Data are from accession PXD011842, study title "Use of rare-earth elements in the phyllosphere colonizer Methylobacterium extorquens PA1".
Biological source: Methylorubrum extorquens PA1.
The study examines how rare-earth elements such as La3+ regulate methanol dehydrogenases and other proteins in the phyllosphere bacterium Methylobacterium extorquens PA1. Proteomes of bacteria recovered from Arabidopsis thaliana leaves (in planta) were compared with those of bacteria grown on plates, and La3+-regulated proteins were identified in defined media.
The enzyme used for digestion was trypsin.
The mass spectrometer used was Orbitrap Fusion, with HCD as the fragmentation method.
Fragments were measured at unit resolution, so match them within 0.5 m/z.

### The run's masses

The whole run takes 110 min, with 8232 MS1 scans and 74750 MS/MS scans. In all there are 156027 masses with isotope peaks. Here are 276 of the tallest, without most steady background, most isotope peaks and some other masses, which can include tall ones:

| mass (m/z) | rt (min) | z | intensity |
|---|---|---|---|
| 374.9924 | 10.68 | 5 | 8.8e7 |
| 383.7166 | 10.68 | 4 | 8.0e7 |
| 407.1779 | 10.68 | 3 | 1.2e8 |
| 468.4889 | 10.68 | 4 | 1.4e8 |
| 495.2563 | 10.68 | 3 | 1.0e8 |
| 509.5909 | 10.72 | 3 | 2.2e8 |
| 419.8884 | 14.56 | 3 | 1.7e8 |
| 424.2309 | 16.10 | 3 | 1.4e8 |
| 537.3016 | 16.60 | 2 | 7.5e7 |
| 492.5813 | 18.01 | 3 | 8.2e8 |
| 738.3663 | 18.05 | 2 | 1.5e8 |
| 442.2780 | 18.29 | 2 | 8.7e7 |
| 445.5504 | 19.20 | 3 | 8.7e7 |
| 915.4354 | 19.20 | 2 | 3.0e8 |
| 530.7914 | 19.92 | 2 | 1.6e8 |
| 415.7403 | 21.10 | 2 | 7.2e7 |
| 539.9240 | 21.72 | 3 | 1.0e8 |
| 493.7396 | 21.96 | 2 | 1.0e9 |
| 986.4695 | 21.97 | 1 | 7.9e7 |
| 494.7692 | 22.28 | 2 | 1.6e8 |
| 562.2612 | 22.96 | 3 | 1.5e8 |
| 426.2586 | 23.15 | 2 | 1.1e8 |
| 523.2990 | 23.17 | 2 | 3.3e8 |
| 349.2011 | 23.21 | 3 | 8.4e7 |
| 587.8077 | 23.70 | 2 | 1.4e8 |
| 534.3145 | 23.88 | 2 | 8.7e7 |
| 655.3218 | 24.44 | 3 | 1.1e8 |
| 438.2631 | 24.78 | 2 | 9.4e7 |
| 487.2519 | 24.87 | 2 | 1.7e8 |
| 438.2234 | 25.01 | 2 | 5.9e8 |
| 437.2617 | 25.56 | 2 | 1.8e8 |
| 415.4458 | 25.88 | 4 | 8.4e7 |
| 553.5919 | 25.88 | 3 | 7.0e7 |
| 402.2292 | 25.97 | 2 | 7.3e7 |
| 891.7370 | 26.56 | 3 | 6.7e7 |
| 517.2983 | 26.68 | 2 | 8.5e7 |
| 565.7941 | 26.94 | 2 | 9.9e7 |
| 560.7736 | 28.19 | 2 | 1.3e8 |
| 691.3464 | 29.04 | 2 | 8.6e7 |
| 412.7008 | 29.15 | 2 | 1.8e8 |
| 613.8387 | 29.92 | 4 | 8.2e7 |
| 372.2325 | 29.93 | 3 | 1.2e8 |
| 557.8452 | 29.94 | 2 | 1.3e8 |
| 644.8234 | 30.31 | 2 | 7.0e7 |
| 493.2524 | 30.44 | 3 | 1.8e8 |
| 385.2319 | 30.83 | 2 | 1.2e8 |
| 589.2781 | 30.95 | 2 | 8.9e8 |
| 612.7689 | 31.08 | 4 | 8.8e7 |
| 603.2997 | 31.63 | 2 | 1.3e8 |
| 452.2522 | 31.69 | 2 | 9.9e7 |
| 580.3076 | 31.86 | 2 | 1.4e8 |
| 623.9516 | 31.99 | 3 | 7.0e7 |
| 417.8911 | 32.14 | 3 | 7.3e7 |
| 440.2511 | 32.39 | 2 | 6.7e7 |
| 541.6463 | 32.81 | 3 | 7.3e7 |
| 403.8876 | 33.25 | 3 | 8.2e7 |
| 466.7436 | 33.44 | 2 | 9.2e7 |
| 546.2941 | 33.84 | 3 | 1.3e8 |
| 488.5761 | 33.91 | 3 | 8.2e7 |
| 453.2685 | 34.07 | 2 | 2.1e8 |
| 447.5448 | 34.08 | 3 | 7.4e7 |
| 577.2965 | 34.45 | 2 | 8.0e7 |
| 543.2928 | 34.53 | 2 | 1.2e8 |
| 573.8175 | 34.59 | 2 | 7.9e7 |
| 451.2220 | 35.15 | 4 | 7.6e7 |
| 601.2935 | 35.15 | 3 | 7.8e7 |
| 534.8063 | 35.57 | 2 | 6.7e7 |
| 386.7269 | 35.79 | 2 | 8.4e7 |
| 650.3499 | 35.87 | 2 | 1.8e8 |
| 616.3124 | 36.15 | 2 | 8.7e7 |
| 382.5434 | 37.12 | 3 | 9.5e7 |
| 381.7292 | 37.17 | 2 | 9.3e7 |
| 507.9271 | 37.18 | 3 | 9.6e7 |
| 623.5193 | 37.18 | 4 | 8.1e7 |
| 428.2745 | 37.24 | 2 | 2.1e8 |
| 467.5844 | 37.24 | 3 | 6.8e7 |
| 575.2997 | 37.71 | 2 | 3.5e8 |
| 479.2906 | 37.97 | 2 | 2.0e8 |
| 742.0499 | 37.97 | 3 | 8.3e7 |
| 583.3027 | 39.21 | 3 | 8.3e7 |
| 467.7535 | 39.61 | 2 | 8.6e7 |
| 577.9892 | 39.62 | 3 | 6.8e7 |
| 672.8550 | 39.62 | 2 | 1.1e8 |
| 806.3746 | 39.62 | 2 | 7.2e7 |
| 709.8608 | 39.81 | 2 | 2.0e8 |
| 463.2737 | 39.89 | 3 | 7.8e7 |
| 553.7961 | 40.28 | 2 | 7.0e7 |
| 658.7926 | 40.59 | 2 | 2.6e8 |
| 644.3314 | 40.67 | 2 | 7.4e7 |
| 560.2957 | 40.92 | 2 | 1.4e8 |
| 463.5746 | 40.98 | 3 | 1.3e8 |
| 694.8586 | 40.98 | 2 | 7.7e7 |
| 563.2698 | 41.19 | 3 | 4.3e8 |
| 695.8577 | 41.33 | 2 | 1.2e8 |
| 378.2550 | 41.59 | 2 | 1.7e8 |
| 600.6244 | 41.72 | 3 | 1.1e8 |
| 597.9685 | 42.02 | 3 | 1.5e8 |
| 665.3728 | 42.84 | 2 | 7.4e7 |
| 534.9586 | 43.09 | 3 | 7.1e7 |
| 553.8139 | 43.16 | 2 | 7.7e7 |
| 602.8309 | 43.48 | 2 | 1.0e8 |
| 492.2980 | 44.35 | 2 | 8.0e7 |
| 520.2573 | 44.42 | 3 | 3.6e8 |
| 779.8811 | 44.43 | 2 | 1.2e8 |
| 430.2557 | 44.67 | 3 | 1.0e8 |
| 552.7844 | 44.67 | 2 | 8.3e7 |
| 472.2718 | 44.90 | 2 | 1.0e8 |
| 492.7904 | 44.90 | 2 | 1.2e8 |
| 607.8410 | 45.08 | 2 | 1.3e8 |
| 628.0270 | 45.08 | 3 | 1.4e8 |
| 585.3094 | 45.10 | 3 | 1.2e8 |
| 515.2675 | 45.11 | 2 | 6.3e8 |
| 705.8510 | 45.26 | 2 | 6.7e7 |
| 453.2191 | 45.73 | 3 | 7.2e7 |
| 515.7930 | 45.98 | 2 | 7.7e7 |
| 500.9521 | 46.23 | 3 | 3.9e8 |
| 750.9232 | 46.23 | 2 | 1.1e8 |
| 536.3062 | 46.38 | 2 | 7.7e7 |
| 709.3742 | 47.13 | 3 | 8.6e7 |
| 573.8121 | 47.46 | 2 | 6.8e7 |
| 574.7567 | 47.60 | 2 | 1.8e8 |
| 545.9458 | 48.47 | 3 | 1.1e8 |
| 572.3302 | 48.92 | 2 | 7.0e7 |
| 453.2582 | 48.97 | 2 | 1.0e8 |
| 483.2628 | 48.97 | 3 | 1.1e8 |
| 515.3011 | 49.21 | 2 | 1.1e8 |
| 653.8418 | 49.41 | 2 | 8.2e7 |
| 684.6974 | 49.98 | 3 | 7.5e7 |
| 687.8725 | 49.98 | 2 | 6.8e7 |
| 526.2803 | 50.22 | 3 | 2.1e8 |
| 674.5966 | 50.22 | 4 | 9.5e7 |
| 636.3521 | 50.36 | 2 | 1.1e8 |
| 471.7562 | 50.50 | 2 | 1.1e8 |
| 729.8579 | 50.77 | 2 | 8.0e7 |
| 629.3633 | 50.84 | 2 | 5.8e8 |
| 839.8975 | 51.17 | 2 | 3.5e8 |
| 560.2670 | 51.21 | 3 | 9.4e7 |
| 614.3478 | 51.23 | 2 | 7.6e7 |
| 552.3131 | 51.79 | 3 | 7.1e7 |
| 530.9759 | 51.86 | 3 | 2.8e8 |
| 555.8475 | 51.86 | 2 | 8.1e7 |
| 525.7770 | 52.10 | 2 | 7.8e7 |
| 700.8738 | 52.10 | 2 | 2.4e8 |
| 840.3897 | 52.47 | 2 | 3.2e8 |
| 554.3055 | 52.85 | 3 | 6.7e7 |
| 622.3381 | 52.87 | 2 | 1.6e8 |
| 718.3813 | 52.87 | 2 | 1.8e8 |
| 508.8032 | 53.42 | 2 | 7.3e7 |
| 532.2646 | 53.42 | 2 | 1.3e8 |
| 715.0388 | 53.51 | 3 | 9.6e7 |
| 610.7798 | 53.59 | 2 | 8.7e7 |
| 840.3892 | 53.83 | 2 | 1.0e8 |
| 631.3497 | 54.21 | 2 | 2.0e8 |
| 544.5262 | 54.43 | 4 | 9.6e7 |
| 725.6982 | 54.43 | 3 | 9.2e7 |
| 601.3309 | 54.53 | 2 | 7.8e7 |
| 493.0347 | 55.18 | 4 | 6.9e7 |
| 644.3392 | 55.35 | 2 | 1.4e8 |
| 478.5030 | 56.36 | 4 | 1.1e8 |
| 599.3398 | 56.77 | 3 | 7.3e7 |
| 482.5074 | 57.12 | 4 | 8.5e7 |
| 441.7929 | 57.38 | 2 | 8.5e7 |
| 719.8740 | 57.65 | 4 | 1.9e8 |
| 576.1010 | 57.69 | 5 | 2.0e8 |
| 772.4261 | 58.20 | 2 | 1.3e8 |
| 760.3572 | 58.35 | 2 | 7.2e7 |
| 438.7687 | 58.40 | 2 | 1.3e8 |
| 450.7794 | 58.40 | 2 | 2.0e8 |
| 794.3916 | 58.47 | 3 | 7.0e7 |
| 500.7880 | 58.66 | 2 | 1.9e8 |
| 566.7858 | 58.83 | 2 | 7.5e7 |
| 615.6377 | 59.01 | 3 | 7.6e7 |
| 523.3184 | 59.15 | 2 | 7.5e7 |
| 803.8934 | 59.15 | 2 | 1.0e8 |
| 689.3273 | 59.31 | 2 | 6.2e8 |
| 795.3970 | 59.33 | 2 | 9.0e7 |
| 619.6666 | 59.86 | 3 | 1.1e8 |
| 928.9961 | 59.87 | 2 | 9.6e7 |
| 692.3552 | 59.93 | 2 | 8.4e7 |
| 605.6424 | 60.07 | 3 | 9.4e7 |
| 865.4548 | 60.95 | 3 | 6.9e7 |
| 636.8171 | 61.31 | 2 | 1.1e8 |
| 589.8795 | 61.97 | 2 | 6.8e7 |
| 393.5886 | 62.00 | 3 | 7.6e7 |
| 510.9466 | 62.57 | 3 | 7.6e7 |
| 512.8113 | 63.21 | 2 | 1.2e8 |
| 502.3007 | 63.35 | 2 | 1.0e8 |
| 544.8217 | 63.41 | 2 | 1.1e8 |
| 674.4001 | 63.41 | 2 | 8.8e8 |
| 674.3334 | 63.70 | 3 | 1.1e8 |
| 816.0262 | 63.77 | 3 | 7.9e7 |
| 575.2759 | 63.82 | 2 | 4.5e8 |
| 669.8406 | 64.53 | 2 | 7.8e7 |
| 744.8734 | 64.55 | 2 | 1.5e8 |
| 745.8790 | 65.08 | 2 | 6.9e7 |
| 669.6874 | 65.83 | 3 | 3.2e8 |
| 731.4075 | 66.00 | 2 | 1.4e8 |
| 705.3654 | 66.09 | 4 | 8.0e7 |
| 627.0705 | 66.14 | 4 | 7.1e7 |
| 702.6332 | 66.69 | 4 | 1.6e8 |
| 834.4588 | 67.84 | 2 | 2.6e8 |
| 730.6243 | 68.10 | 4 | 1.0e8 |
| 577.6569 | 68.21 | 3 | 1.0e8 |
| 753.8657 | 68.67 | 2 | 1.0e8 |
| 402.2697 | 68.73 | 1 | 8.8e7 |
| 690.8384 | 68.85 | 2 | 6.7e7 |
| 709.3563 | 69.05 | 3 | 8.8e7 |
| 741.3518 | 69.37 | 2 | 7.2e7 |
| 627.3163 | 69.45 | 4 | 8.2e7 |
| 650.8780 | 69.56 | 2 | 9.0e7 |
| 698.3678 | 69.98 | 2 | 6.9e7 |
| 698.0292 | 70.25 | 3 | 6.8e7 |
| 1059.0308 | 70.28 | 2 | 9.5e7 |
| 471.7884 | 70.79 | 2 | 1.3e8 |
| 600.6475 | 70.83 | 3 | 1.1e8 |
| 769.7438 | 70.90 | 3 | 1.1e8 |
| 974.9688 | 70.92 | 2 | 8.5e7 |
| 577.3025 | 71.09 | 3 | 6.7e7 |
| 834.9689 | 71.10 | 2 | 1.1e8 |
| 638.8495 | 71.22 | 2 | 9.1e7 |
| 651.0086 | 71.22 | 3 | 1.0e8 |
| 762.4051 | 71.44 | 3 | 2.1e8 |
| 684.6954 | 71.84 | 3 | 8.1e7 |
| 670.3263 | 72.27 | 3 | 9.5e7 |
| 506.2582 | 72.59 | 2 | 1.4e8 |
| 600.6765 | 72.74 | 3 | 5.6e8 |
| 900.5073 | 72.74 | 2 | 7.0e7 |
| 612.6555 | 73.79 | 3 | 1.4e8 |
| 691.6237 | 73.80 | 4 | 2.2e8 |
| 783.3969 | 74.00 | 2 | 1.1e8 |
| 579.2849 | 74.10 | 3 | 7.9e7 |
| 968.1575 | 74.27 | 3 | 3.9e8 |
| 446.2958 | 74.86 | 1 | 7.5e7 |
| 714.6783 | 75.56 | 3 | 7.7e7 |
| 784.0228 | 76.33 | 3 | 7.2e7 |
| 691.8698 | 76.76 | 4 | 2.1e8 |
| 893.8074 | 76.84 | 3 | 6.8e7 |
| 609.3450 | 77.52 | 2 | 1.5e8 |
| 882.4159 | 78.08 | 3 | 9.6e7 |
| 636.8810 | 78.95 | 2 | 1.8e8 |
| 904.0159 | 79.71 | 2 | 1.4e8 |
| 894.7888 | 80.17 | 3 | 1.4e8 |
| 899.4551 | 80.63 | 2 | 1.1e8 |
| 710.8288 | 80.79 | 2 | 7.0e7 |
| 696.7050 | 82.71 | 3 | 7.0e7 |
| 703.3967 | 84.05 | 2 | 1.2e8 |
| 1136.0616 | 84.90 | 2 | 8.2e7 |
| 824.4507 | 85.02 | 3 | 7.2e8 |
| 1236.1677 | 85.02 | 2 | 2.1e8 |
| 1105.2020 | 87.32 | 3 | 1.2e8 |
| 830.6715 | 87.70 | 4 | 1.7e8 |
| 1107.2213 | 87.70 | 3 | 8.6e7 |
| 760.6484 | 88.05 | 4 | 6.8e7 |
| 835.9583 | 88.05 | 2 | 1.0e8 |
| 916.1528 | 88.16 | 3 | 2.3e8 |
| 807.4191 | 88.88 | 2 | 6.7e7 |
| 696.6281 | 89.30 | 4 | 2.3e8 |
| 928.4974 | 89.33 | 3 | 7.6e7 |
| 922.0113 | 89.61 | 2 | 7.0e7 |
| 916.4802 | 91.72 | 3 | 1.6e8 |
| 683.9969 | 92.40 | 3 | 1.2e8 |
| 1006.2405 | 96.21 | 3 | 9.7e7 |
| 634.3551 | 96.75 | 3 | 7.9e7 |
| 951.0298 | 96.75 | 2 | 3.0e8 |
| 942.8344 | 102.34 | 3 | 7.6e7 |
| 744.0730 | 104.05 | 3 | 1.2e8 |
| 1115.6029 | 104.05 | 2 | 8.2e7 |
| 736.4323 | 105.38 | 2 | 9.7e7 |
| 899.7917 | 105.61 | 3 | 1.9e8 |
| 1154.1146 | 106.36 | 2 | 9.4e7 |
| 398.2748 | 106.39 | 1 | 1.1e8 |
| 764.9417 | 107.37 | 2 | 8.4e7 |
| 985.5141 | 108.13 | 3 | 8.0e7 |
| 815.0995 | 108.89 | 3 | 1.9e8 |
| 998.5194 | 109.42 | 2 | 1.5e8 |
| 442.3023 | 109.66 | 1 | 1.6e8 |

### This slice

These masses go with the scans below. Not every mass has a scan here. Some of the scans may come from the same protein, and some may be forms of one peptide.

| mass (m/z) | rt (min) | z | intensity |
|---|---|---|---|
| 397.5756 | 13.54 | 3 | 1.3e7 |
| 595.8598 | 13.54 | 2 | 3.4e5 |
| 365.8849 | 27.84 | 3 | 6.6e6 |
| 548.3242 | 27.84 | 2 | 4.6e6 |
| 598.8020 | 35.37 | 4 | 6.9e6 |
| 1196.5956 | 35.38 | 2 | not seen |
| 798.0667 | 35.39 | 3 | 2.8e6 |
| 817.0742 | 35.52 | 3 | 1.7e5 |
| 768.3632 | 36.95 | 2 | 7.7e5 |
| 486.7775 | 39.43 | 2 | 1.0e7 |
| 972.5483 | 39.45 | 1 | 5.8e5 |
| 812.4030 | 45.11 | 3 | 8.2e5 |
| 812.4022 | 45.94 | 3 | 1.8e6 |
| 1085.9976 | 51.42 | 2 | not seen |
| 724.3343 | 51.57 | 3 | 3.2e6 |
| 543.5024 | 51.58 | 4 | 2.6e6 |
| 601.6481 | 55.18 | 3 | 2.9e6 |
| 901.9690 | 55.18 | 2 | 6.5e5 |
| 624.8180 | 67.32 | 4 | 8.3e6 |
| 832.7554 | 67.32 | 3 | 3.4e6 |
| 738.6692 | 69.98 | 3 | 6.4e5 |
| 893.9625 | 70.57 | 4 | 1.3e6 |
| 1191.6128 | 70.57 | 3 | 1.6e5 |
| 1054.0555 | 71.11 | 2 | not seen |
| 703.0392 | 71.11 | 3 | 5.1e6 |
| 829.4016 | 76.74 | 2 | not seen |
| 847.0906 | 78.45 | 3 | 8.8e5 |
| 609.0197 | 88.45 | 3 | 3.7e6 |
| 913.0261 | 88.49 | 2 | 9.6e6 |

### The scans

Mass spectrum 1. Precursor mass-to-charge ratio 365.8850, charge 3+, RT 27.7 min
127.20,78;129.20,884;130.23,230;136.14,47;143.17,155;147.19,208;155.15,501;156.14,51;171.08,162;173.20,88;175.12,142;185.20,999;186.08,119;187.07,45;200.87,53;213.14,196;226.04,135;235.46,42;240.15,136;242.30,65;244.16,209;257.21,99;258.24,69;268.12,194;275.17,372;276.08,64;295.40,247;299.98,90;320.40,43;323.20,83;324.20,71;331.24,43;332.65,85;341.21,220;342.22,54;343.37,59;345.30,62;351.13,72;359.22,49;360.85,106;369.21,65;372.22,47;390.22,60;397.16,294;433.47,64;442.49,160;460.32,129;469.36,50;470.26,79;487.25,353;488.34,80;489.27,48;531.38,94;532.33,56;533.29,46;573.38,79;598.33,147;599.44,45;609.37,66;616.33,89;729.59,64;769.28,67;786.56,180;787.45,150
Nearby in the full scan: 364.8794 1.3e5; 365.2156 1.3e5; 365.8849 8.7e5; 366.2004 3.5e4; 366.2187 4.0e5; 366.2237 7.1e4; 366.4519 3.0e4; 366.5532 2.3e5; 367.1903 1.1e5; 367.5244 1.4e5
Hits:
1) VLPGIEPDKK [99%]
From: Dihydrolipoyl dehydrogenase (lpdA, A0A1S1PD85, Methylorubrum extorquens)
Peak identities: {"y1+": 147.19, "y2+": 275.17, "y3+": 390.22, "y4+": 487.25, "y5+": 616.33, "y7+": 786.56, "y8++": 442.49, "y8+++": 295.40, "b2+": 213.14, "b6+": 609.37, "y2-H2O+": 257.21, "y3-H2O+": 372.22, "y4-H2O+": 469.36, "y4-NH3+": 470.26, "y5-H2O+": 598.33, "a2+": 185.20, "y4++ or y6+++": 244.16, "y4+ isotope": 488.34, "y5-H2O+ isotope": 599.44}

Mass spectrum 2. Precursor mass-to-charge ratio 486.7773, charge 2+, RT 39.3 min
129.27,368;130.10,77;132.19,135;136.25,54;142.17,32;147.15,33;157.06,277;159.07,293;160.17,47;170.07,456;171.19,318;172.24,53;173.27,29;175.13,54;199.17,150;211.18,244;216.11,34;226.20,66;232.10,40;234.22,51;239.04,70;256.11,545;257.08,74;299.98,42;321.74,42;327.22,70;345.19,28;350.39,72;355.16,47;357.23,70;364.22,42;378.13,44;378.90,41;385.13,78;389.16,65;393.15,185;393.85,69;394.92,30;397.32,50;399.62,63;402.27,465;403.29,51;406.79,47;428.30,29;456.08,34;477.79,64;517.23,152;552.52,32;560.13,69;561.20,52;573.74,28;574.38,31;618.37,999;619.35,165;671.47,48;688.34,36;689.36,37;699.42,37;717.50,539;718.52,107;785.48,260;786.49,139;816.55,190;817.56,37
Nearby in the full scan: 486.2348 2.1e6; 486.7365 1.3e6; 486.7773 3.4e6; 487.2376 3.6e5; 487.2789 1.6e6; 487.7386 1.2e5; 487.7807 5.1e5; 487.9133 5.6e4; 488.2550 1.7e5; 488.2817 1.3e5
Hits:
1) GVVVTDGLGR [99%]
From: Dihydrolipoyl dehydrogenase (lpdA, A0A1S1PD85, Methylorubrum extorquens)
Peak identities: {"y1+": 175.13, "y2+": 232.10, "y3+": 345.19, "y4+": 402.27, "y5+": 517.23, "y6+": 618.37, "y7+": 717.50, "y8+": 816.55, "b2+": 157.06, "b3+": 256.11, "b4+": 355.16, "y7-H2O+": 699.42, "a2+": 129.27, "y4+ isotope": 403.29, "y6+ isotope": 619.35, "y7+ isotope": 718.52, "y8+ isotope": 817.56}

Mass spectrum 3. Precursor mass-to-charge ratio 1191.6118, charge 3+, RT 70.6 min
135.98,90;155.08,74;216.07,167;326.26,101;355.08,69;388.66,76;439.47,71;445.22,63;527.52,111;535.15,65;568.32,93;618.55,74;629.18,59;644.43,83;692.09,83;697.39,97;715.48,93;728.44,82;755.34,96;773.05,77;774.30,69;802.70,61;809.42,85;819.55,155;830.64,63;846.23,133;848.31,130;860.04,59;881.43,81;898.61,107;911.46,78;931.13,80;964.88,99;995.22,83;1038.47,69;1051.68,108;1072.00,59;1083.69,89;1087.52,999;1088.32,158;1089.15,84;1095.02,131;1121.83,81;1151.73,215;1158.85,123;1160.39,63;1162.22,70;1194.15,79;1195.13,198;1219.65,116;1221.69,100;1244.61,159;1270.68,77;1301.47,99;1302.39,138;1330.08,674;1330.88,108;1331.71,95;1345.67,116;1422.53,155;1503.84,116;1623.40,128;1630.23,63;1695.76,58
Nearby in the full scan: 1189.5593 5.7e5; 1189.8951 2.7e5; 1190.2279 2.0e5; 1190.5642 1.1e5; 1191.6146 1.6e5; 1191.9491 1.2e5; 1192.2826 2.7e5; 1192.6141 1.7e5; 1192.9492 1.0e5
Hits:
1) TNVPGVYAIGDVAGPPMLAHKAEHEGVLC(cam)VETIK [45%]
2) TNVPGVYAIGDVAGPPMLAHKAEHEGVIC(cam)VETIK [45%]
From: Dihydrolipoyl dehydrogenase (lpdA, A0A1S1PD85, Methylorubrum extorquens)
Peak identities (first sequence): {"y21++": 1158.85, "y21+++": 773.05, "y22++": 1194.15, "y24++": 1301.47, "y25++": 1330.08, "y31++": 1630.23, "b2+": 216.07, "b6+": 568.32, "b11+": 1087.52, "b24+++": 809.42, "b9-NH3+ or b27-H2O+++": 898.61, "Y immonium": 135.98}

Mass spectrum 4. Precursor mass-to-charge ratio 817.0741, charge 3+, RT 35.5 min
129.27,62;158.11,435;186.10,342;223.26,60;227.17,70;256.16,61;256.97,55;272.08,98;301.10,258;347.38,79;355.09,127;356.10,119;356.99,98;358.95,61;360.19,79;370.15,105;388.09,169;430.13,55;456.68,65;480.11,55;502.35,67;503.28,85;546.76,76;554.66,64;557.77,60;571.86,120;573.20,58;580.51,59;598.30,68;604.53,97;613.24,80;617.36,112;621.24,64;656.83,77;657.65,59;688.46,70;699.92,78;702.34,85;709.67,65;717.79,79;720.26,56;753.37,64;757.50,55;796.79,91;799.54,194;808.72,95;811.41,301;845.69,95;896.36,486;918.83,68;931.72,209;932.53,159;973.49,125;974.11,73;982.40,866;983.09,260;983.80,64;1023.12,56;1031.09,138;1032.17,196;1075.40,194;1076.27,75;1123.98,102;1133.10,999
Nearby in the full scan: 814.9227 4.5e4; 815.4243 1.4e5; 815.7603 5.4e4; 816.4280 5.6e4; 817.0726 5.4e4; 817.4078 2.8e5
Hits:
1) (cam)-GADSVTATVEDDKGKTQQLTAEK [35%]
From: Dihydrolipoyl dehydrogenase (lpdA, A0A1S1PD85, Methylorubrum extorquens), if the peptide is right
Peak identities: {"y3+": 347.38, "y15++": 845.69, "y16++": 896.36, "y17++": 931.72, "y18++": 982.40, "y20++": 1075.40, "b2+": 186.10, "b3+": 301.10, "b4+": 388.09, "b14++": 702.34, "y7-H2O+": 799.54, "b4-H2O+": 370.15, "a2+": 158.11, "a4+": 360.19, "y18-NH3++ or y18-H2O++": 973.49, "precursor-H2O+++": 811.41}

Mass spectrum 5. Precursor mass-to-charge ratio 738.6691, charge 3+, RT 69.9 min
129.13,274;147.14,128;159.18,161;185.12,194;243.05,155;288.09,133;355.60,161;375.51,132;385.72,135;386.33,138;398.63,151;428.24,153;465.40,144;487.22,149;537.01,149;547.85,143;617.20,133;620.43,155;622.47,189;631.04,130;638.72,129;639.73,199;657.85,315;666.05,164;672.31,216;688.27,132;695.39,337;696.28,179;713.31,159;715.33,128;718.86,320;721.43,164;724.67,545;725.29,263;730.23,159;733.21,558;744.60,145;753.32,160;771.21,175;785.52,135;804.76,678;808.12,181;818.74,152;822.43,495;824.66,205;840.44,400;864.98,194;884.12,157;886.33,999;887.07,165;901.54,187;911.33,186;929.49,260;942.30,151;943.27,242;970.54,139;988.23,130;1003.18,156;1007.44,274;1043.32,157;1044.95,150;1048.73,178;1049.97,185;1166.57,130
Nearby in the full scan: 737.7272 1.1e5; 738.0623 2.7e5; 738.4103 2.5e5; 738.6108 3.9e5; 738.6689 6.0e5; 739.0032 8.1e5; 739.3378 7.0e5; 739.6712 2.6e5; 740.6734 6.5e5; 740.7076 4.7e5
Hits: no reliable match

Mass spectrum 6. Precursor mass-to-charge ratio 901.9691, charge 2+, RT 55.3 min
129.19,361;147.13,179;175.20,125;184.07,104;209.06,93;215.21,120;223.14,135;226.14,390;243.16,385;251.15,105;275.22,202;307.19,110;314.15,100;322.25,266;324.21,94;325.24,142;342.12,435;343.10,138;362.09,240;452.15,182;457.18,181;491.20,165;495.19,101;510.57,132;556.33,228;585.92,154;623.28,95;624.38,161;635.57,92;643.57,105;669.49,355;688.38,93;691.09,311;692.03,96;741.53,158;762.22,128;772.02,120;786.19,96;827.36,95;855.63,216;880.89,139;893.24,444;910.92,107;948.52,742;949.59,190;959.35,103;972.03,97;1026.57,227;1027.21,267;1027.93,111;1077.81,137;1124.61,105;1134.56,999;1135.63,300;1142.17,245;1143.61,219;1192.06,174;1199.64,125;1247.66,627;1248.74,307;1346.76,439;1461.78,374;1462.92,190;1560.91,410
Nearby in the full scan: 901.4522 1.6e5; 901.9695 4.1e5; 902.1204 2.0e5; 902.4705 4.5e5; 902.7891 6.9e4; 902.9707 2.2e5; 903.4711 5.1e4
Hits:
1) NKVDVIWGEASIESGAK [99%]
From: Dihydrolipoyl dehydrogenase (lpdA, A0A1S1PD85, Methylorubrum extorquens)
Peak identities: {"y1+": 147.13, "y3+": 275.22, "y5+": 491.20, "y10+": 948.52, "y11+": 1134.56, "y12+": 1247.66, "y12++": 624.38, "y13+": 1346.76, "y14+": 1461.78, "y15+": 1560.91, "b2+": 243.16, "b3+": 342.12, "b4+": 457.18, "b5+": 556.33, "b6+": 669.49, "b7+": 855.63, "b11+": 1199.64, "y1-H2O+": 129.19, "b2-NH3+": 226.14, "b3-H2O+": 324.21, "b3-NH3+": 325.24, "a2+": 215.21, "a3+": 314.15, "precursor-H2O++": 893.24, "y10+ isotope": 949.59, "y11+ isotope": 1135.63, "y12+ isotope": 1248.74, "y14+ isotope": 1462.92}

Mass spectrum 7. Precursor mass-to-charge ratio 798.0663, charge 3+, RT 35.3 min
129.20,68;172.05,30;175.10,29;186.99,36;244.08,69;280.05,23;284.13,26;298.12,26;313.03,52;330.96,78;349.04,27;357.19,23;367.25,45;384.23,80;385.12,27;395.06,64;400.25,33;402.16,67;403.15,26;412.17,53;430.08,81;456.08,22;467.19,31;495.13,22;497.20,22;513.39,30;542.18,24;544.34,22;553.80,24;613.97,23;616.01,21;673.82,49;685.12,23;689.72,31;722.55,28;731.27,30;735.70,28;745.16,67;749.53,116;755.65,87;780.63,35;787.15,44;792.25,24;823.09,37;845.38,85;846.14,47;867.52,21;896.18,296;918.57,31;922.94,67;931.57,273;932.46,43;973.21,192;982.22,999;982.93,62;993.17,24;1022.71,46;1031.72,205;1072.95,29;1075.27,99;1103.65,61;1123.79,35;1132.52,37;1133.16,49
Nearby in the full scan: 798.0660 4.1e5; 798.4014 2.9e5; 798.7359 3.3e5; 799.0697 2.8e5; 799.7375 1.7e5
Hits:
1) GADSVTATVEDDKGKTQQLTAEK [99%]
From: Dihydrolipoyl dehydrogenase (lpdA, A0A1S1PD85, Methylorubrum extorquens)
Peak identities: {"y8+": 918.57, "y10+": 1103.65, "y15++": 845.38, "y16++": 896.18, "y18++": 982.22, "y19++": 1031.72, "y20++": 1075.27, "y21+++": 755.65, "b3+": 244.08, "b5+": 430.08, "y5-NH3+": 544.34, "b5-H2O+": 412.17, "b22+++ or y21-H2O+++": 749.53, "y17++ or b10+": 931.57, "b19++ or y18-H2O++": 973.21}

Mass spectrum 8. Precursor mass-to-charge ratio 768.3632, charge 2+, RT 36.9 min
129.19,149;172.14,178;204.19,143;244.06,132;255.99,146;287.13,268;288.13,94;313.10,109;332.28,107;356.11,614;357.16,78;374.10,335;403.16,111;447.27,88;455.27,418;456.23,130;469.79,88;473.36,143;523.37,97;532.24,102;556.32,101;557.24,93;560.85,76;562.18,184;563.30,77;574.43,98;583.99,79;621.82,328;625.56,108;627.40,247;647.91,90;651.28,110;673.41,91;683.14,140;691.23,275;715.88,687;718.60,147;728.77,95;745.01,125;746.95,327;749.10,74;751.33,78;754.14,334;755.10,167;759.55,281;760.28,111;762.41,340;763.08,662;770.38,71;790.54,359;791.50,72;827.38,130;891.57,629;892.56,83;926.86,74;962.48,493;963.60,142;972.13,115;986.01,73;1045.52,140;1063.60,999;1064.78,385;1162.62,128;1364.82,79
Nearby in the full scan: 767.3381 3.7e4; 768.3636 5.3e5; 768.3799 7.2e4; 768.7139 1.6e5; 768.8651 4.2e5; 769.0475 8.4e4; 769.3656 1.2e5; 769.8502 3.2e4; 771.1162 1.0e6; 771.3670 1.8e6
Hits:
1) (carb)-GADSVTATVEDDKGK [85%]
From: Dihydrolipoyl dehydrogenase (lpdA, A0A1S1PD85, Methylorubrum extorquens)
Peak identities: {"y2+": 204.19, "y3+": 332.28, "y4+": 447.27, "y5+": 562.18, "y6+": 691.23, "y7+": 790.54, "y8+": 891.57, "y9+": 962.48, "y10+": 1063.60, "y10++": 532.24, "y11+": 1162.62, "y12++": 625.56, "y13+": 1364.82, "y13++": 683.14, "y14++": 718.60, "b2+": 172.14, "b3+": 287.13, "b4+": 374.10, "b5+": 473.36, "b6+": 574.43, "y1-H2O+": 129.19, "y6-H2O+": 673.41, "y10-H2O+": 1045.52, "b4-H2O+": 356.11, "b5-H2O+": 455.27, "b6-H2O+": 556.32, "b7-H2O+": 627.40, "b9-H2O+": 827.38, "precursor-H2O++": 759.55, "b4-H2O+ isotope": 357.16, "b5-H2O+ isotope": 456.23, "y5+ isotope": 563.30, "y7+ isotope": 791.50, "y8+ isotope": 892.56, "y9+ isotope": 963.60, "y10+ isotope": 1064.78}

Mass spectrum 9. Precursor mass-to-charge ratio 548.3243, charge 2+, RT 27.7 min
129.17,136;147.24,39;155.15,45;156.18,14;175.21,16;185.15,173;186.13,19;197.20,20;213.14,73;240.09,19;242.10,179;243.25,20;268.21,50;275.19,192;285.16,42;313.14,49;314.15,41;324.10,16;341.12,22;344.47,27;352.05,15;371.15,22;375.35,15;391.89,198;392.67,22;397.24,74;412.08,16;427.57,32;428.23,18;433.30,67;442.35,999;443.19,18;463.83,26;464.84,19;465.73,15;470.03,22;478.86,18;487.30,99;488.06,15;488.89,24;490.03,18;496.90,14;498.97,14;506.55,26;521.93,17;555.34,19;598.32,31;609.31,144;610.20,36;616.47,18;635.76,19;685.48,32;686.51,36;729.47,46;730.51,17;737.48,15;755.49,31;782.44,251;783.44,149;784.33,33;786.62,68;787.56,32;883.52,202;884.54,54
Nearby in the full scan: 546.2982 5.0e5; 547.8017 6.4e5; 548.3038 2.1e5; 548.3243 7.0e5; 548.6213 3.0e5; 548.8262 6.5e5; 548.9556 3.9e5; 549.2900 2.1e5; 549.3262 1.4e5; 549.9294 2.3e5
The same neutral mass as scan 1, at another charge and at about the same time. The peaks in common include scan 1's b2+, b6+, y1+, y2+, y4+ and y8++.
Hits:
1) VLPGIEPDKK [99%]
From: Dihydrolipoyl dehydrogenase (lpdA, A0A1S1PD85, Methylorubrum extorquens)
Peak identities: {"y1+": 147.24, "y2+": 275.19, "y4+": 487.30, "y6+": 729.47, "y8+": 883.52, "y8++": 442.35, "b2+": 213.14, "b6+": 609.31, "y1-H2O+": 129.17, "y5-H2O+": 598.32, "a2+": 185.15, "b6+ isotope": 610.20, "y6+ isotope": 730.51, "y8+ isotope": 884.54}

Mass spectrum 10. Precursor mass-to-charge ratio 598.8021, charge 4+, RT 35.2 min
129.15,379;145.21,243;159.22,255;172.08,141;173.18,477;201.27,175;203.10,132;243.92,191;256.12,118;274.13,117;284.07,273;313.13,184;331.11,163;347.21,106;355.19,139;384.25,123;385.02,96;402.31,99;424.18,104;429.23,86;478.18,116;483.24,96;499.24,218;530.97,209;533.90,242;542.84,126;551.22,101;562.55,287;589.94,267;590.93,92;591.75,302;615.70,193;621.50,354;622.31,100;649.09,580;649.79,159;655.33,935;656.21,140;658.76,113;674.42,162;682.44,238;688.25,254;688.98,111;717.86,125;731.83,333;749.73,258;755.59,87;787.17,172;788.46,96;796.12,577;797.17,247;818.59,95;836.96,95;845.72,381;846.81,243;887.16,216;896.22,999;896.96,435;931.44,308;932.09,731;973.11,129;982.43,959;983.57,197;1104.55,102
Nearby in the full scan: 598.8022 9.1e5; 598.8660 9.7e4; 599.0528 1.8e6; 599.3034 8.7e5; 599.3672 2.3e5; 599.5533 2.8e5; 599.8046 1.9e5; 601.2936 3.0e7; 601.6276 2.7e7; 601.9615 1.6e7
The same neutral mass as scan 7, in a different charge state and at about the same time. Shared peaks include scan 7's b3+, y15++, y16++, y18++ and y21+++.
Hits:
1) GADSVTATVEDDKGKTQQLTAEK [99%]
From: Dihydrolipoyl dehydrogenase (lpdA, A0A1S1PD85, Methylorubrum extorquens)
Peak identities: {"y3+": 347.21, "y13++": 731.83, "y14++": 796.12, "y15++": 845.72, "y16++": 896.22, "y17+++": 621.50, "y18++": 982.43, "y18+++": 655.33, "y19+++": 688.25, "y21+++": 755.59, "b2+": 129.15, "b3+": 243.92, "b4+": 331.11, "b16++": 788.46, "b19+++": 649.09, "b4-H2O+": 313.13, "b10+ or y17++": 931.44, "b19++ or y18-H2O++": 973.11}

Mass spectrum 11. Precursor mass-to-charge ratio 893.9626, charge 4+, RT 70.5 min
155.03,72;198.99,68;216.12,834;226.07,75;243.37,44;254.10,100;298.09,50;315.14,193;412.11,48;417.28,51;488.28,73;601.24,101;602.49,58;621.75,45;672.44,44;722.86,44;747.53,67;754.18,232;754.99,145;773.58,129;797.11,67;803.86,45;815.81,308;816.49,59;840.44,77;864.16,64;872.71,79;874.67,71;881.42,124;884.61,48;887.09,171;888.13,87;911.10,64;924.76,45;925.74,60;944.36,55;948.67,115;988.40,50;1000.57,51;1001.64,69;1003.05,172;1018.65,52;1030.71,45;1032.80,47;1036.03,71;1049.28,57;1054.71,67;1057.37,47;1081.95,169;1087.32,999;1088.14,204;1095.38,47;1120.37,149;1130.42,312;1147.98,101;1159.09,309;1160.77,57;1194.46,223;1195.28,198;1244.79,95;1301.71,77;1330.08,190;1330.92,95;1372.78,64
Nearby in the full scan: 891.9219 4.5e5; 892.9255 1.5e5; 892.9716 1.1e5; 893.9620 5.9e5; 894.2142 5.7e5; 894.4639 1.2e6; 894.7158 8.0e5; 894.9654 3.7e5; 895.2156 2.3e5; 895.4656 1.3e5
Hits:
1) TNVPGVYAIGDVAGPPMLAHKAEHEGVLC(cam)VETIK [45%]
2) TNVPGVYAIGDVAGPPMLAHKAEHEGVIC(cam)VETIK [45%]
From: Dihydrolipoyl dehydrogenase (lpdA, A0A1S1PD85, Methylorubrum extorquens)
Peak identities (first sequence): {"y9+": 1018.65, "y16++": 911.10, "y19++": 1081.95, "y20++": 1130.42, "y21++": 1159.09, "y22++": 1194.46, "y25++": 1330.08, "y25+++": 887.09, "y30+++": 1054.71, "b2+": 216.12, "b3+": 315.14, "b4+": 412.11, "y9-H2O+": 1000.57, "b2-NH3+": 198.99, "b3-NH3+": 298.09, "y31+++ or b11+": 1087.32}

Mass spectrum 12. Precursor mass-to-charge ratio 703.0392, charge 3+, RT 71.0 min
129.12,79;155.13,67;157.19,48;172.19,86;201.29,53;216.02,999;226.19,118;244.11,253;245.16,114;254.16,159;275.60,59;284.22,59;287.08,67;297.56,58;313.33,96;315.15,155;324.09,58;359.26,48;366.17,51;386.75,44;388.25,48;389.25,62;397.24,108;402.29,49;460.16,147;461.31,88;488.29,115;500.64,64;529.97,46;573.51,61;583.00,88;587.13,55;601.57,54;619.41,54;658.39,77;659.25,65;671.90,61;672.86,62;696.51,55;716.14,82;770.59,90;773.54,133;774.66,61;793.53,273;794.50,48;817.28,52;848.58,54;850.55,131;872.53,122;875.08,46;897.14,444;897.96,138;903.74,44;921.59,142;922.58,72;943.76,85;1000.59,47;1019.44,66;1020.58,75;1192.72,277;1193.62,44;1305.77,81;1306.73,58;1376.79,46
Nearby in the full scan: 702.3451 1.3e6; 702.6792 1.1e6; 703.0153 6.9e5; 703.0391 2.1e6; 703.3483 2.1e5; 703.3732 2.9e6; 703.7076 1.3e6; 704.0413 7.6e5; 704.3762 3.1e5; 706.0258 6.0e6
Hits:
1) TNVPGVYAIGDVAGPPMLAHK [99%]
From: Dihydrolipoyl dehydrogenase (lpdA, A0A1S1PD85, Methylorubrum extorquens)
Peak identities: {"y2+": 284.22, "y6+": 696.51, "y7+": 793.53, "y7++": 397.24, "y8+": 850.55, "y9+": 921.59, "y10+": 1020.58, "y12+": 1192.72, "y13+": 1305.77, "y14+": 1376.79, "y15++": 770.59, "y17++": 848.58, "y18++": 897.14, "b2+": 216.02, "b3+": 315.15, "y1-H2O+": 129.12, "y7+ isotope": 794.50, "y9+ isotope": 922.58, "y12+ isotope": 1193.62, "y13+ isotope": 1306.73}

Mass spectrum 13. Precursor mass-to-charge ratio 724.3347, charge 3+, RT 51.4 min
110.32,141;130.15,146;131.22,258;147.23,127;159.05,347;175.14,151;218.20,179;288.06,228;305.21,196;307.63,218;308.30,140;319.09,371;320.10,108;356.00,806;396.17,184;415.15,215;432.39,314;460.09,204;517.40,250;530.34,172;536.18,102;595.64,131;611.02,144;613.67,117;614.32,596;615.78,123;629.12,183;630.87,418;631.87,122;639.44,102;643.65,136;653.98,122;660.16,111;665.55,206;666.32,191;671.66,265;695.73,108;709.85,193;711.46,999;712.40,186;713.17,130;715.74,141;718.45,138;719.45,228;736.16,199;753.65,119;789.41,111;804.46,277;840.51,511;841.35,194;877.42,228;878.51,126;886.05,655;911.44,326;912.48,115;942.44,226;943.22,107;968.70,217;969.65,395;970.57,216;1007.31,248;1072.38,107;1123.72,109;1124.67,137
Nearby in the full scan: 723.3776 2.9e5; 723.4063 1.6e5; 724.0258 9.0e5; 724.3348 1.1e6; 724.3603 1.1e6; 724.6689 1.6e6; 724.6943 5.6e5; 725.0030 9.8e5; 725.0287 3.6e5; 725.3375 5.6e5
Hits:
1) SAEIYHYMQHASDYGLSAK [99%]
From: Dihydrolipoyl dehydrogenase (lpdA, A0A1S1PD85, Methylorubrum extorquens)
Peak identities: {"y1+": 147.23, "y2+": 218.20, "y3+": 305.21, "y8+": 840.51, "y9+": 911.44, "y13++": 736.16, "y14++": 804.46, "y15++": 886.05, "y16++": 942.44, "y17++": 1007.31, "b2+": 159.05, "b3+": 288.06, "b10++": 630.87, "b12++": 709.85, "y1-NH3+": 130.15, "precursor-H2O+++": 718.45, "y8+ isotope": 841.35, "y9+ isotope": 912.48}

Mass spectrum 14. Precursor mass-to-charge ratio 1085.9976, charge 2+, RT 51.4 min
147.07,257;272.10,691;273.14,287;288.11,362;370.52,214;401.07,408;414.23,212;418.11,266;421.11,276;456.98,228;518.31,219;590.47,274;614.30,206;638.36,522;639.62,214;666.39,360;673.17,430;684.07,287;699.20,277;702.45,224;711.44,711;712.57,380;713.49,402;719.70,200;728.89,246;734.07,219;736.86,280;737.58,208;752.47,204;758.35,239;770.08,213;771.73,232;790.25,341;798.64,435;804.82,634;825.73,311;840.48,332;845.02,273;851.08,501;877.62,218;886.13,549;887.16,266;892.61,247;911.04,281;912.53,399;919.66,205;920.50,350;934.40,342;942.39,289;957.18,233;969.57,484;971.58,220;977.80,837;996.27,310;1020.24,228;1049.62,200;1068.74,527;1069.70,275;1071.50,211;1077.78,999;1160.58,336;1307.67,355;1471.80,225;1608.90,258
Same neutral mass as scan 13, in a different charge state and at about the same time. Recurring here: that scan's b3+, y1+, y8+, y14++, y15++ and y16++.
Hits:
1) SAEIYHYMQHASDYGLSAK [99%]
From: Dihydrolipoyl dehydrogenase (lpdA, A0A1S1PD85, Methylorubrum extorquens)
Peak identities: {"y1+": 147.07, "y4+": 418.11, "y6+": 638.36, "y8+": 840.48, "y12+": 1307.67, "y14++": 804.82, "y15++": 886.13, "y16++": 942.39, "b3+": 288.11, "b4+": 401.07, "b11++": 666.39}

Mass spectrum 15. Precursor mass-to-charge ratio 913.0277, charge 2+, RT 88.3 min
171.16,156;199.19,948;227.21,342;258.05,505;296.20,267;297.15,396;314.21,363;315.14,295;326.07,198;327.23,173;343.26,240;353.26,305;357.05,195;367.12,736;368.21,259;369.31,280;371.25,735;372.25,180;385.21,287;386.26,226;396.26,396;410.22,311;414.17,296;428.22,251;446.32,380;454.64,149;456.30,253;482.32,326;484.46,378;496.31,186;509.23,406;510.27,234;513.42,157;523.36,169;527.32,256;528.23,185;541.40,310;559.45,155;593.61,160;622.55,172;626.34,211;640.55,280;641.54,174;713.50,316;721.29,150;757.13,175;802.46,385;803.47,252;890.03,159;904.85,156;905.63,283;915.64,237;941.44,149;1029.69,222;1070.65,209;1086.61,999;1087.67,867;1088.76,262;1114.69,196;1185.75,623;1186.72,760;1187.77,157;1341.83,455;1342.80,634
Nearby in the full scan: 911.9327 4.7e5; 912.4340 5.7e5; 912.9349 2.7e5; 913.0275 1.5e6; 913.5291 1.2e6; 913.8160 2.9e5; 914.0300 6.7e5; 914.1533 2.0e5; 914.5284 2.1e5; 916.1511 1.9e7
Hits:
1) LISAVGVVGNIENLGLEK [99%]
From: Dihydrolipoyl dehydrogenase (lpdA, A0A1S1PD85, Methylorubrum extorquens)
Peak identities: {"y4+": 446.32, "y5+": 559.45, "y7+": 802.46, "y8+": 915.64, "y9+": 1029.69, "y10+": 1086.61, "y11+": 1185.75, "y11++": 593.61, "y13+": 1341.83, "b2+": 227.21, "b3+": 314.21, "b4+": 385.21, "b5+": 484.46, "b6+": 541.40, "b7+": 640.55, "y3-H2O+": 371.25, "y4-H2O+": 428.22, "b3-H2O+": 296.20, "b6-H2O+": 523.36, "b7-H2O+": 622.55, "a2+": 199.19, "a5+": 456.30, "a6+": 513.42, "y7+ isotope": 803.47, "y10+ isotope": 1087.67}

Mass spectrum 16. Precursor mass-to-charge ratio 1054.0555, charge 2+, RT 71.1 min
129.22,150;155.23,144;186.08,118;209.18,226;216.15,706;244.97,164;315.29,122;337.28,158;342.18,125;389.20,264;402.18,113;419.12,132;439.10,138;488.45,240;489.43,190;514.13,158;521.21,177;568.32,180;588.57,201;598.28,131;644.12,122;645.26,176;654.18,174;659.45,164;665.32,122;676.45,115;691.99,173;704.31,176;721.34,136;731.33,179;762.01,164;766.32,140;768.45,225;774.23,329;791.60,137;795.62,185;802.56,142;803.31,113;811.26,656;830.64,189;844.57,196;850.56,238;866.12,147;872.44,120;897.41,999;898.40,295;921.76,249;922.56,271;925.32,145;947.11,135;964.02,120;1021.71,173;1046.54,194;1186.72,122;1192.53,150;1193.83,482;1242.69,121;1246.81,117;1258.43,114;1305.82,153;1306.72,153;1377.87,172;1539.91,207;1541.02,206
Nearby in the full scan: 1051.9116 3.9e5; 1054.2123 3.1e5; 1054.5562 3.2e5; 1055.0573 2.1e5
Same neutral mass as scan 12, at another charge and at about the same time. The peaks in common include that scan's b2+, b3+, y8+, y12+ and y13+.
Hits:
1) TNVPGVYAIGDVAGPPMLAHK [90%]
From: Dihydrolipoyl dehydrogenase (lpdA, A0A1S1PD85, Methylorubrum extorquens)
Peak identities: {"y8+": 850.56, "y12+": 1192.53, "y13+": 1305.82, "y15+": 1539.91, "b2+": 216.15, "b3+": 315.29, "b7+": 731.33, "b8+": 802.56, "b12+": 1186.72, "y1-H2O+": 129.22, "y3-H2O+": 337.28, "y16-H2O++": 811.26, "b6+ or y11++": 568.32, "y18++ or b9-H2O+": 897.41, "y13+ isotope": 1306.72, "y15+ isotope": 1541.02}

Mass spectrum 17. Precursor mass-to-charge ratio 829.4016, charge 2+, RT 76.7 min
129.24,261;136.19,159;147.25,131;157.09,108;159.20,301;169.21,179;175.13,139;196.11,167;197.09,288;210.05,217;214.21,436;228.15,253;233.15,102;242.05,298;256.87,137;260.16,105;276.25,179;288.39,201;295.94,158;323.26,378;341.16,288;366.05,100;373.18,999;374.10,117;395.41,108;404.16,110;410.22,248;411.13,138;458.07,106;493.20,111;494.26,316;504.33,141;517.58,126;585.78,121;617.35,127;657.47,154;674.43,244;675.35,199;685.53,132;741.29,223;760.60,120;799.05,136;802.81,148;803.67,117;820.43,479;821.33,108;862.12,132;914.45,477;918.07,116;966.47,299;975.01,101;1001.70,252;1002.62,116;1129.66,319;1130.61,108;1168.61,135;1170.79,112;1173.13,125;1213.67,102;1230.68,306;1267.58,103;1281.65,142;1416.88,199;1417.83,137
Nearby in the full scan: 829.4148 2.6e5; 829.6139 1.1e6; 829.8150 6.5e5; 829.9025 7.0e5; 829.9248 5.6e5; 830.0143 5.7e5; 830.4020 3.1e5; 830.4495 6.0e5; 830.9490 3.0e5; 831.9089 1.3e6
Hits:
1) QIWTYYEAMVPEK [99%]
From: Dihydrolipoyl dehydrogenase (lpdA, A0A1S1PD85, Methylorubrum extorquens)
Peak identities: {"y1+": 147.25, "y2+": 276.25, "y3+": 373.18, "y9+": 1129.66, "y10+": 1230.68, "y11+": 1416.88, "b2+": 242.05, "y1-H2O+": 129.24, "y6-NH3+": 657.47, "y10-NH3+": 1213.67, "b3-H2O+": 410.22, "b9-H2O+": 1168.61, "b10-H2O+": 1267.58, "a2+": 214.21, "y6+ or b5-H2O+": 674.43, "y8+ or b7-H2O+": 966.47, "precursor-H2O++": 820.43, "Y immonium": 136.19, "W immonium": 159.20, "y3+ isotope": 374.10, "y9+ isotope": 1130.61, "y11+ isotope": 1417.83}

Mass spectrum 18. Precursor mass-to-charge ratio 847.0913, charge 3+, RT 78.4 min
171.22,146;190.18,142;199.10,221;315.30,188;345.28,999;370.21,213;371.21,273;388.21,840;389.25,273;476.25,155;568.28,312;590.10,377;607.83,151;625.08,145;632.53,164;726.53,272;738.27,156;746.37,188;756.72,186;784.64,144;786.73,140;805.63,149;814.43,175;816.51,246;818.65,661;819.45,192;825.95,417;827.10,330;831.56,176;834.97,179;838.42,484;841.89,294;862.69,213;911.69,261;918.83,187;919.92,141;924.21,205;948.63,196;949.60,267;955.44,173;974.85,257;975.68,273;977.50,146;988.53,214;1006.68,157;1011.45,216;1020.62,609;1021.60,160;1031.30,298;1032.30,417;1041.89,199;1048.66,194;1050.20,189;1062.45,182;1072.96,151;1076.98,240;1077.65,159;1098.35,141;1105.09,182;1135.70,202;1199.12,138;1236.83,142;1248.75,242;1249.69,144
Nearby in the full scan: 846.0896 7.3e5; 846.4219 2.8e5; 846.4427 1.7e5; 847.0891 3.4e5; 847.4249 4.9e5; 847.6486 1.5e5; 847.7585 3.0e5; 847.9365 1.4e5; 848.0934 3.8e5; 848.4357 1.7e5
Hits: unassigned

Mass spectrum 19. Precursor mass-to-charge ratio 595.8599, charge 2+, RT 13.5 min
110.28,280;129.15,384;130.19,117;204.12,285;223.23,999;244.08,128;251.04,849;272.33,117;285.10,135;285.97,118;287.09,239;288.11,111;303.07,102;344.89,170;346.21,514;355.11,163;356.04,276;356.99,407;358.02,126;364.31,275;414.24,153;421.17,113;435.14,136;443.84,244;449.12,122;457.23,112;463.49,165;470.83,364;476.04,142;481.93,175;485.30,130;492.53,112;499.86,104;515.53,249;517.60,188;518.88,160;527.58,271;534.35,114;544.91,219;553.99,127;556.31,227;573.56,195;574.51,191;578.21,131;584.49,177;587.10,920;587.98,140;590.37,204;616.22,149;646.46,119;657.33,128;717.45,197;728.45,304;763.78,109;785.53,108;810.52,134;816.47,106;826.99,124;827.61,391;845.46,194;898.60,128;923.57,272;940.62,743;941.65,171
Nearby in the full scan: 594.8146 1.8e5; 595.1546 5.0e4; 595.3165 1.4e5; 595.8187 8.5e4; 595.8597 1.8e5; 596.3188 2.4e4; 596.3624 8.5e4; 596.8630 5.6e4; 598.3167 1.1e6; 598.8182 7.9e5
Hits:
1) HIIVATGARPR [99%]
From: Dihydrolipoyl dehydrogenase (lpdA, A0A1S1PD85, Methylorubrum extorquens)
Peak identities: {"y2+": 272.33, "y5+": 556.31, "y6+": 657.33, "y7+": 728.45, "y8+": 827.61, "y8++": 414.24, "y9+": 940.62, "y9++": 470.83, "y10++": 527.58, "b2+": 251.04, "b3+": 364.31, "b4+": 463.49, "b5+": 534.35, "y8-NH3+": 810.52, "y9-NH3+": 923.57, "b3-H2O+": 346.21, "a2+": 223.23, "precursor-H2O++": 587.10, "y9+ isotope": 941.65}

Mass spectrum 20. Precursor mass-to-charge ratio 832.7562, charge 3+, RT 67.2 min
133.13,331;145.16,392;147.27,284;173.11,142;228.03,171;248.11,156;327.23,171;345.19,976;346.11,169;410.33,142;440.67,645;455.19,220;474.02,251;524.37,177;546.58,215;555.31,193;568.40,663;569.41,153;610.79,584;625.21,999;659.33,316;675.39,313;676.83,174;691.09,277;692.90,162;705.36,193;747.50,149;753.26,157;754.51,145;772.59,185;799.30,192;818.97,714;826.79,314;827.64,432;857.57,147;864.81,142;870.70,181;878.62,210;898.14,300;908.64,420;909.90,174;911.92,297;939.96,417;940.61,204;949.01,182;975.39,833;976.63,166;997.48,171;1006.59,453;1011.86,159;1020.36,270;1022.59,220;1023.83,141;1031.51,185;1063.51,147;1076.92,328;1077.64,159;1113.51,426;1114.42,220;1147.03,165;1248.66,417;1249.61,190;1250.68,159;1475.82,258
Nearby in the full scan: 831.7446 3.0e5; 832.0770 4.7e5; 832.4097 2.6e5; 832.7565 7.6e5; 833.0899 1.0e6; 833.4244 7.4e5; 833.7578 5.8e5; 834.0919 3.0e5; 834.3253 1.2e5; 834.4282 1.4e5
Hits:
1) TAVVDREHLGGIC(cam)LNWGC(cam)IPTK [99%]
From: Dihydrolipoyl dehydrogenase (lpdA, A0A1S1PD85, Methylorubrum extorquens)
Peak identities: {"y1+": 147.27, "y2+": 248.11, "y3+": 345.19, "y6+": 675.39, "y8+": 975.39, "y10+": 1248.66, "y13+": 1475.82, "y18++": 1063.51, "y19++": 1113.51, "y21+++": 799.30, "b2+": 173.11, "b8+": 908.64, "b8++": 455.19, "b11++": 568.40, "b12++": 625.21, "b16++": 911.92, "b17++": 939.96, "b18++": 1020.36, "b19++": 1076.92, "y3-H2O+": 327.23, "b7-NH3+": 754.51, "a2+": 145.16, "precursor-H2O+++": 826.79, "y10+ isotope": 1249.61}

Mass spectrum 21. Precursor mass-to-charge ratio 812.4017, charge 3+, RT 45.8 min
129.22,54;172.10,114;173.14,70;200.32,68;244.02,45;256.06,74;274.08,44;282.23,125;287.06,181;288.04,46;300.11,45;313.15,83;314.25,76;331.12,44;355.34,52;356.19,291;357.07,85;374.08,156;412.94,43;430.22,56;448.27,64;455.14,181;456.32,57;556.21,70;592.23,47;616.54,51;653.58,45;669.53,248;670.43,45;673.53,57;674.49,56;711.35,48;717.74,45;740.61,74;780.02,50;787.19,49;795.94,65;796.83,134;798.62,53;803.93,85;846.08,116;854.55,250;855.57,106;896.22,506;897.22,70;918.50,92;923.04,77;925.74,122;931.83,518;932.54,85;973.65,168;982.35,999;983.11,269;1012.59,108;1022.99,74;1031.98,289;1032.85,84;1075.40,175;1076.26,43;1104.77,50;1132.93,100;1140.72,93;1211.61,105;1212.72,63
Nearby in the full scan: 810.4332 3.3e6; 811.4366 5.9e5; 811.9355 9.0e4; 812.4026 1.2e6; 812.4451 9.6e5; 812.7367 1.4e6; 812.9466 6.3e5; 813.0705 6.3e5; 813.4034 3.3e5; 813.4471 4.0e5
Compared with scan 10, this peptide measures about 43.00 Da heavier. Shared peaks include that scan's y14++, y16++ and y18++. Moved by the same mass: scan 10's b2+ to 172.10, b3+ to 287.06, b4+ to 374.08.
Hits:
1) (carb)-GADSVTATVEDDKGKTQQLTAEK [80%]
From: Dihydrolipoyl dehydrogenase (lpdA, A0A1S1PD85, Methylorubrum extorquens), if the peptide is right
Peak identities: {"y4+": 448.27, "y8+": 918.50, "y11++": 616.54, "y14++": 795.94, "y16++": 896.22, "y17++": 931.83, "y18++": 982.35, "y19++": 1031.98, "y20++": 1075.40, "y21++": 1132.93, "b2+": 172.10, "b3+": 287.06, "b4+": 374.08, "y4-H2O+": 430.22, "b4-H2O+": 356.19, "b5-H2O+": 455.14, "b6-H2O+": 556.21, "b4-H2O+ isotope": 357.07, "b5-H2O+ isotope": 456.32}

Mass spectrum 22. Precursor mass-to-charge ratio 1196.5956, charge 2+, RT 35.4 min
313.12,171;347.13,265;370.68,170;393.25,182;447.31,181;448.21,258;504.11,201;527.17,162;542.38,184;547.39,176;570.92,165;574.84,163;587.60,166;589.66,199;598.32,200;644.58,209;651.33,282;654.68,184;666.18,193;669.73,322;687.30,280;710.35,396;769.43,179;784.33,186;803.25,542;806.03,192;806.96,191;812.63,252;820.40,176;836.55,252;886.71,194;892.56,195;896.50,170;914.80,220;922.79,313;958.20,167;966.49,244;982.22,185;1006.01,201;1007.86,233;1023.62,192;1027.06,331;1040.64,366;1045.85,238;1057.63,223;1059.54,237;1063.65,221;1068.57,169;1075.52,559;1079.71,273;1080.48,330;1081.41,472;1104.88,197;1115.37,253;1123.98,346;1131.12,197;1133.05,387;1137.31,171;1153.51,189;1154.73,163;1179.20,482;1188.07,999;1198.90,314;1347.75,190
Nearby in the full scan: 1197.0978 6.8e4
Hits:
1) GADSVTATVEDDKGKTQQLTAEK [90%]
From: Dihydrolipoyl dehydrogenase (lpdA, A0A1S1PD85, Methylorubrum extorquens)
Peak identities: {"y3+": 347.13, "y4+": 448.21, "y18++": 982.22, "y20++": 1075.52, "y21++": 1133.05, "b4-H2O+": 313.12, "b9-H2O+": 784.33, "precursor-H2O++": 1188.07}

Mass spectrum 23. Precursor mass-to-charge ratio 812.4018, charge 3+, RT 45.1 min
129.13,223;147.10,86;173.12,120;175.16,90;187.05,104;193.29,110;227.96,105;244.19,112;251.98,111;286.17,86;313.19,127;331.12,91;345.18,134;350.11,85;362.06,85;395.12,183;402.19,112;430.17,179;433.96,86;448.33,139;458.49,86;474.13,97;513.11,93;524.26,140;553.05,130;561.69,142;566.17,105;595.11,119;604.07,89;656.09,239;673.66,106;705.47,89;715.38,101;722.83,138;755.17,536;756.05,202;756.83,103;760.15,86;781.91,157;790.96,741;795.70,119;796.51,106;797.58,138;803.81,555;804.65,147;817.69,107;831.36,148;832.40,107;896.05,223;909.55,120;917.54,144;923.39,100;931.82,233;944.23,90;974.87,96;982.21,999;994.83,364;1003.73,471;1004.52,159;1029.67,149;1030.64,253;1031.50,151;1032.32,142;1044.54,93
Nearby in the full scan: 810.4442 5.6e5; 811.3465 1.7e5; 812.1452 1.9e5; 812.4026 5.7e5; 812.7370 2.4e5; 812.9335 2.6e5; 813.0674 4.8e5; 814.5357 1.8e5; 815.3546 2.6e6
Hits: not identified

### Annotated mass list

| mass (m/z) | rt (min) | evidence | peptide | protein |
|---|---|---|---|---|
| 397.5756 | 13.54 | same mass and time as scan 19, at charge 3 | HIIVATGARPR | lpdA |
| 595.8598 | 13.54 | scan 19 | HIIVATGARPR | lpdA |
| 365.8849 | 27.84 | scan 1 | VLPGIEPDKK | lpdA |
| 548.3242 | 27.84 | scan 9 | VLPGIEPDKK | lpdA |
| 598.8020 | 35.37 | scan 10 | GADSVTATVEDDKGKTQQLTAEK | lpdA |
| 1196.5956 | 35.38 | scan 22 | GADSVTATVEDDKGKTQQLTAEK | lpdA |
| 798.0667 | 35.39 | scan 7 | GADSVTATVEDDKGKTQQLTAEK | lpdA |
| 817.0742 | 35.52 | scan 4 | (cam)-GADSVTATVEDDKGKTQQLTAEK (only a guess) | lpdA, if the peptide is right |
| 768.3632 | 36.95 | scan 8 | (carb)-GADSVTATVEDDKGK | lpdA |
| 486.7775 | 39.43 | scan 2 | GVVVTDGLGR | lpdA |
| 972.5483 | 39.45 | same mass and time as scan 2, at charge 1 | GVVVTDGLGR | lpdA |
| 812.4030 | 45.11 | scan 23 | unknown | - |
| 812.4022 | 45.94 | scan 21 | (carb)-GADSVTATVEDDKGKTQQLTAEK (uncertain) | lpdA, if the peptide is right |
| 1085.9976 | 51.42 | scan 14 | SAEIYHYMQHASDYGLSAK | lpdA |
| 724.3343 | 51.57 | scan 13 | SAEIYHYMQHASDYGLSAK | lpdA |
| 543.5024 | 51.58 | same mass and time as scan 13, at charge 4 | SAEIYHYMQHASDYGLSAK | lpdA |
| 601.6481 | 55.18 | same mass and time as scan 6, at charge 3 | NKVDVIWGEASIESGAK | lpdA |
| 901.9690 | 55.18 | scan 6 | NKVDVIWGEASIESGAK | lpdA |
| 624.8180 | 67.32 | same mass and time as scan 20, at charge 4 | TAVVDREHLGGIC(cam)LNWGC(cam)IPTK | lpdA |
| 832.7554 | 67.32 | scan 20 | TAVVDREHLGGIC(cam)LNWGC(cam)IPTK | lpdA |
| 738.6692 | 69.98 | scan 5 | unknown | - |
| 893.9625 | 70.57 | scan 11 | TNVPGVYAIGDVAGPPMLAHKAEHEGVLC(cam)VETIK (I or L uncertain) | lpdA |
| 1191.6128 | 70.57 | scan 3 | TNVPGVYAIGDVAGPPMLAHKAEHEGVLC(cam)VETIK (I or L uncertain) | lpdA |
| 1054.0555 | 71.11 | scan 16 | TNVPGVYAIGDVAGPPMLAHK | lpdA |
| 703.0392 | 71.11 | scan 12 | TNVPGVYAIGDVAGPPMLAHK | lpdA |
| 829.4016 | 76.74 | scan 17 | QIWTYYEAMVPEK | lpdA |
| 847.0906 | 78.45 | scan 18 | unknown | - |
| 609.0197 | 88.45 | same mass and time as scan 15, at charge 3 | LISAVGVVGNIENLGLEK | lpdA |
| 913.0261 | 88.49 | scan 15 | LISAVGVVGNIENLGLEK | lpdA |

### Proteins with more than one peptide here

- Scans 1, 2, 3, 6, 7, 8, 9, 10, 11, 12, 13, 14, 15, 16, 17, 19, 20 and 22: 12 peptides of Dihydrolipoyl dehydrogenase (lpdA, A0A1S1PD85, Methylorubrum extorquens). These scans cover residues 30-51, 56-74, 105-121, 152-185, 257-297 and 305-348 of its 479 residues. Scans 4 and 21 may belong here too.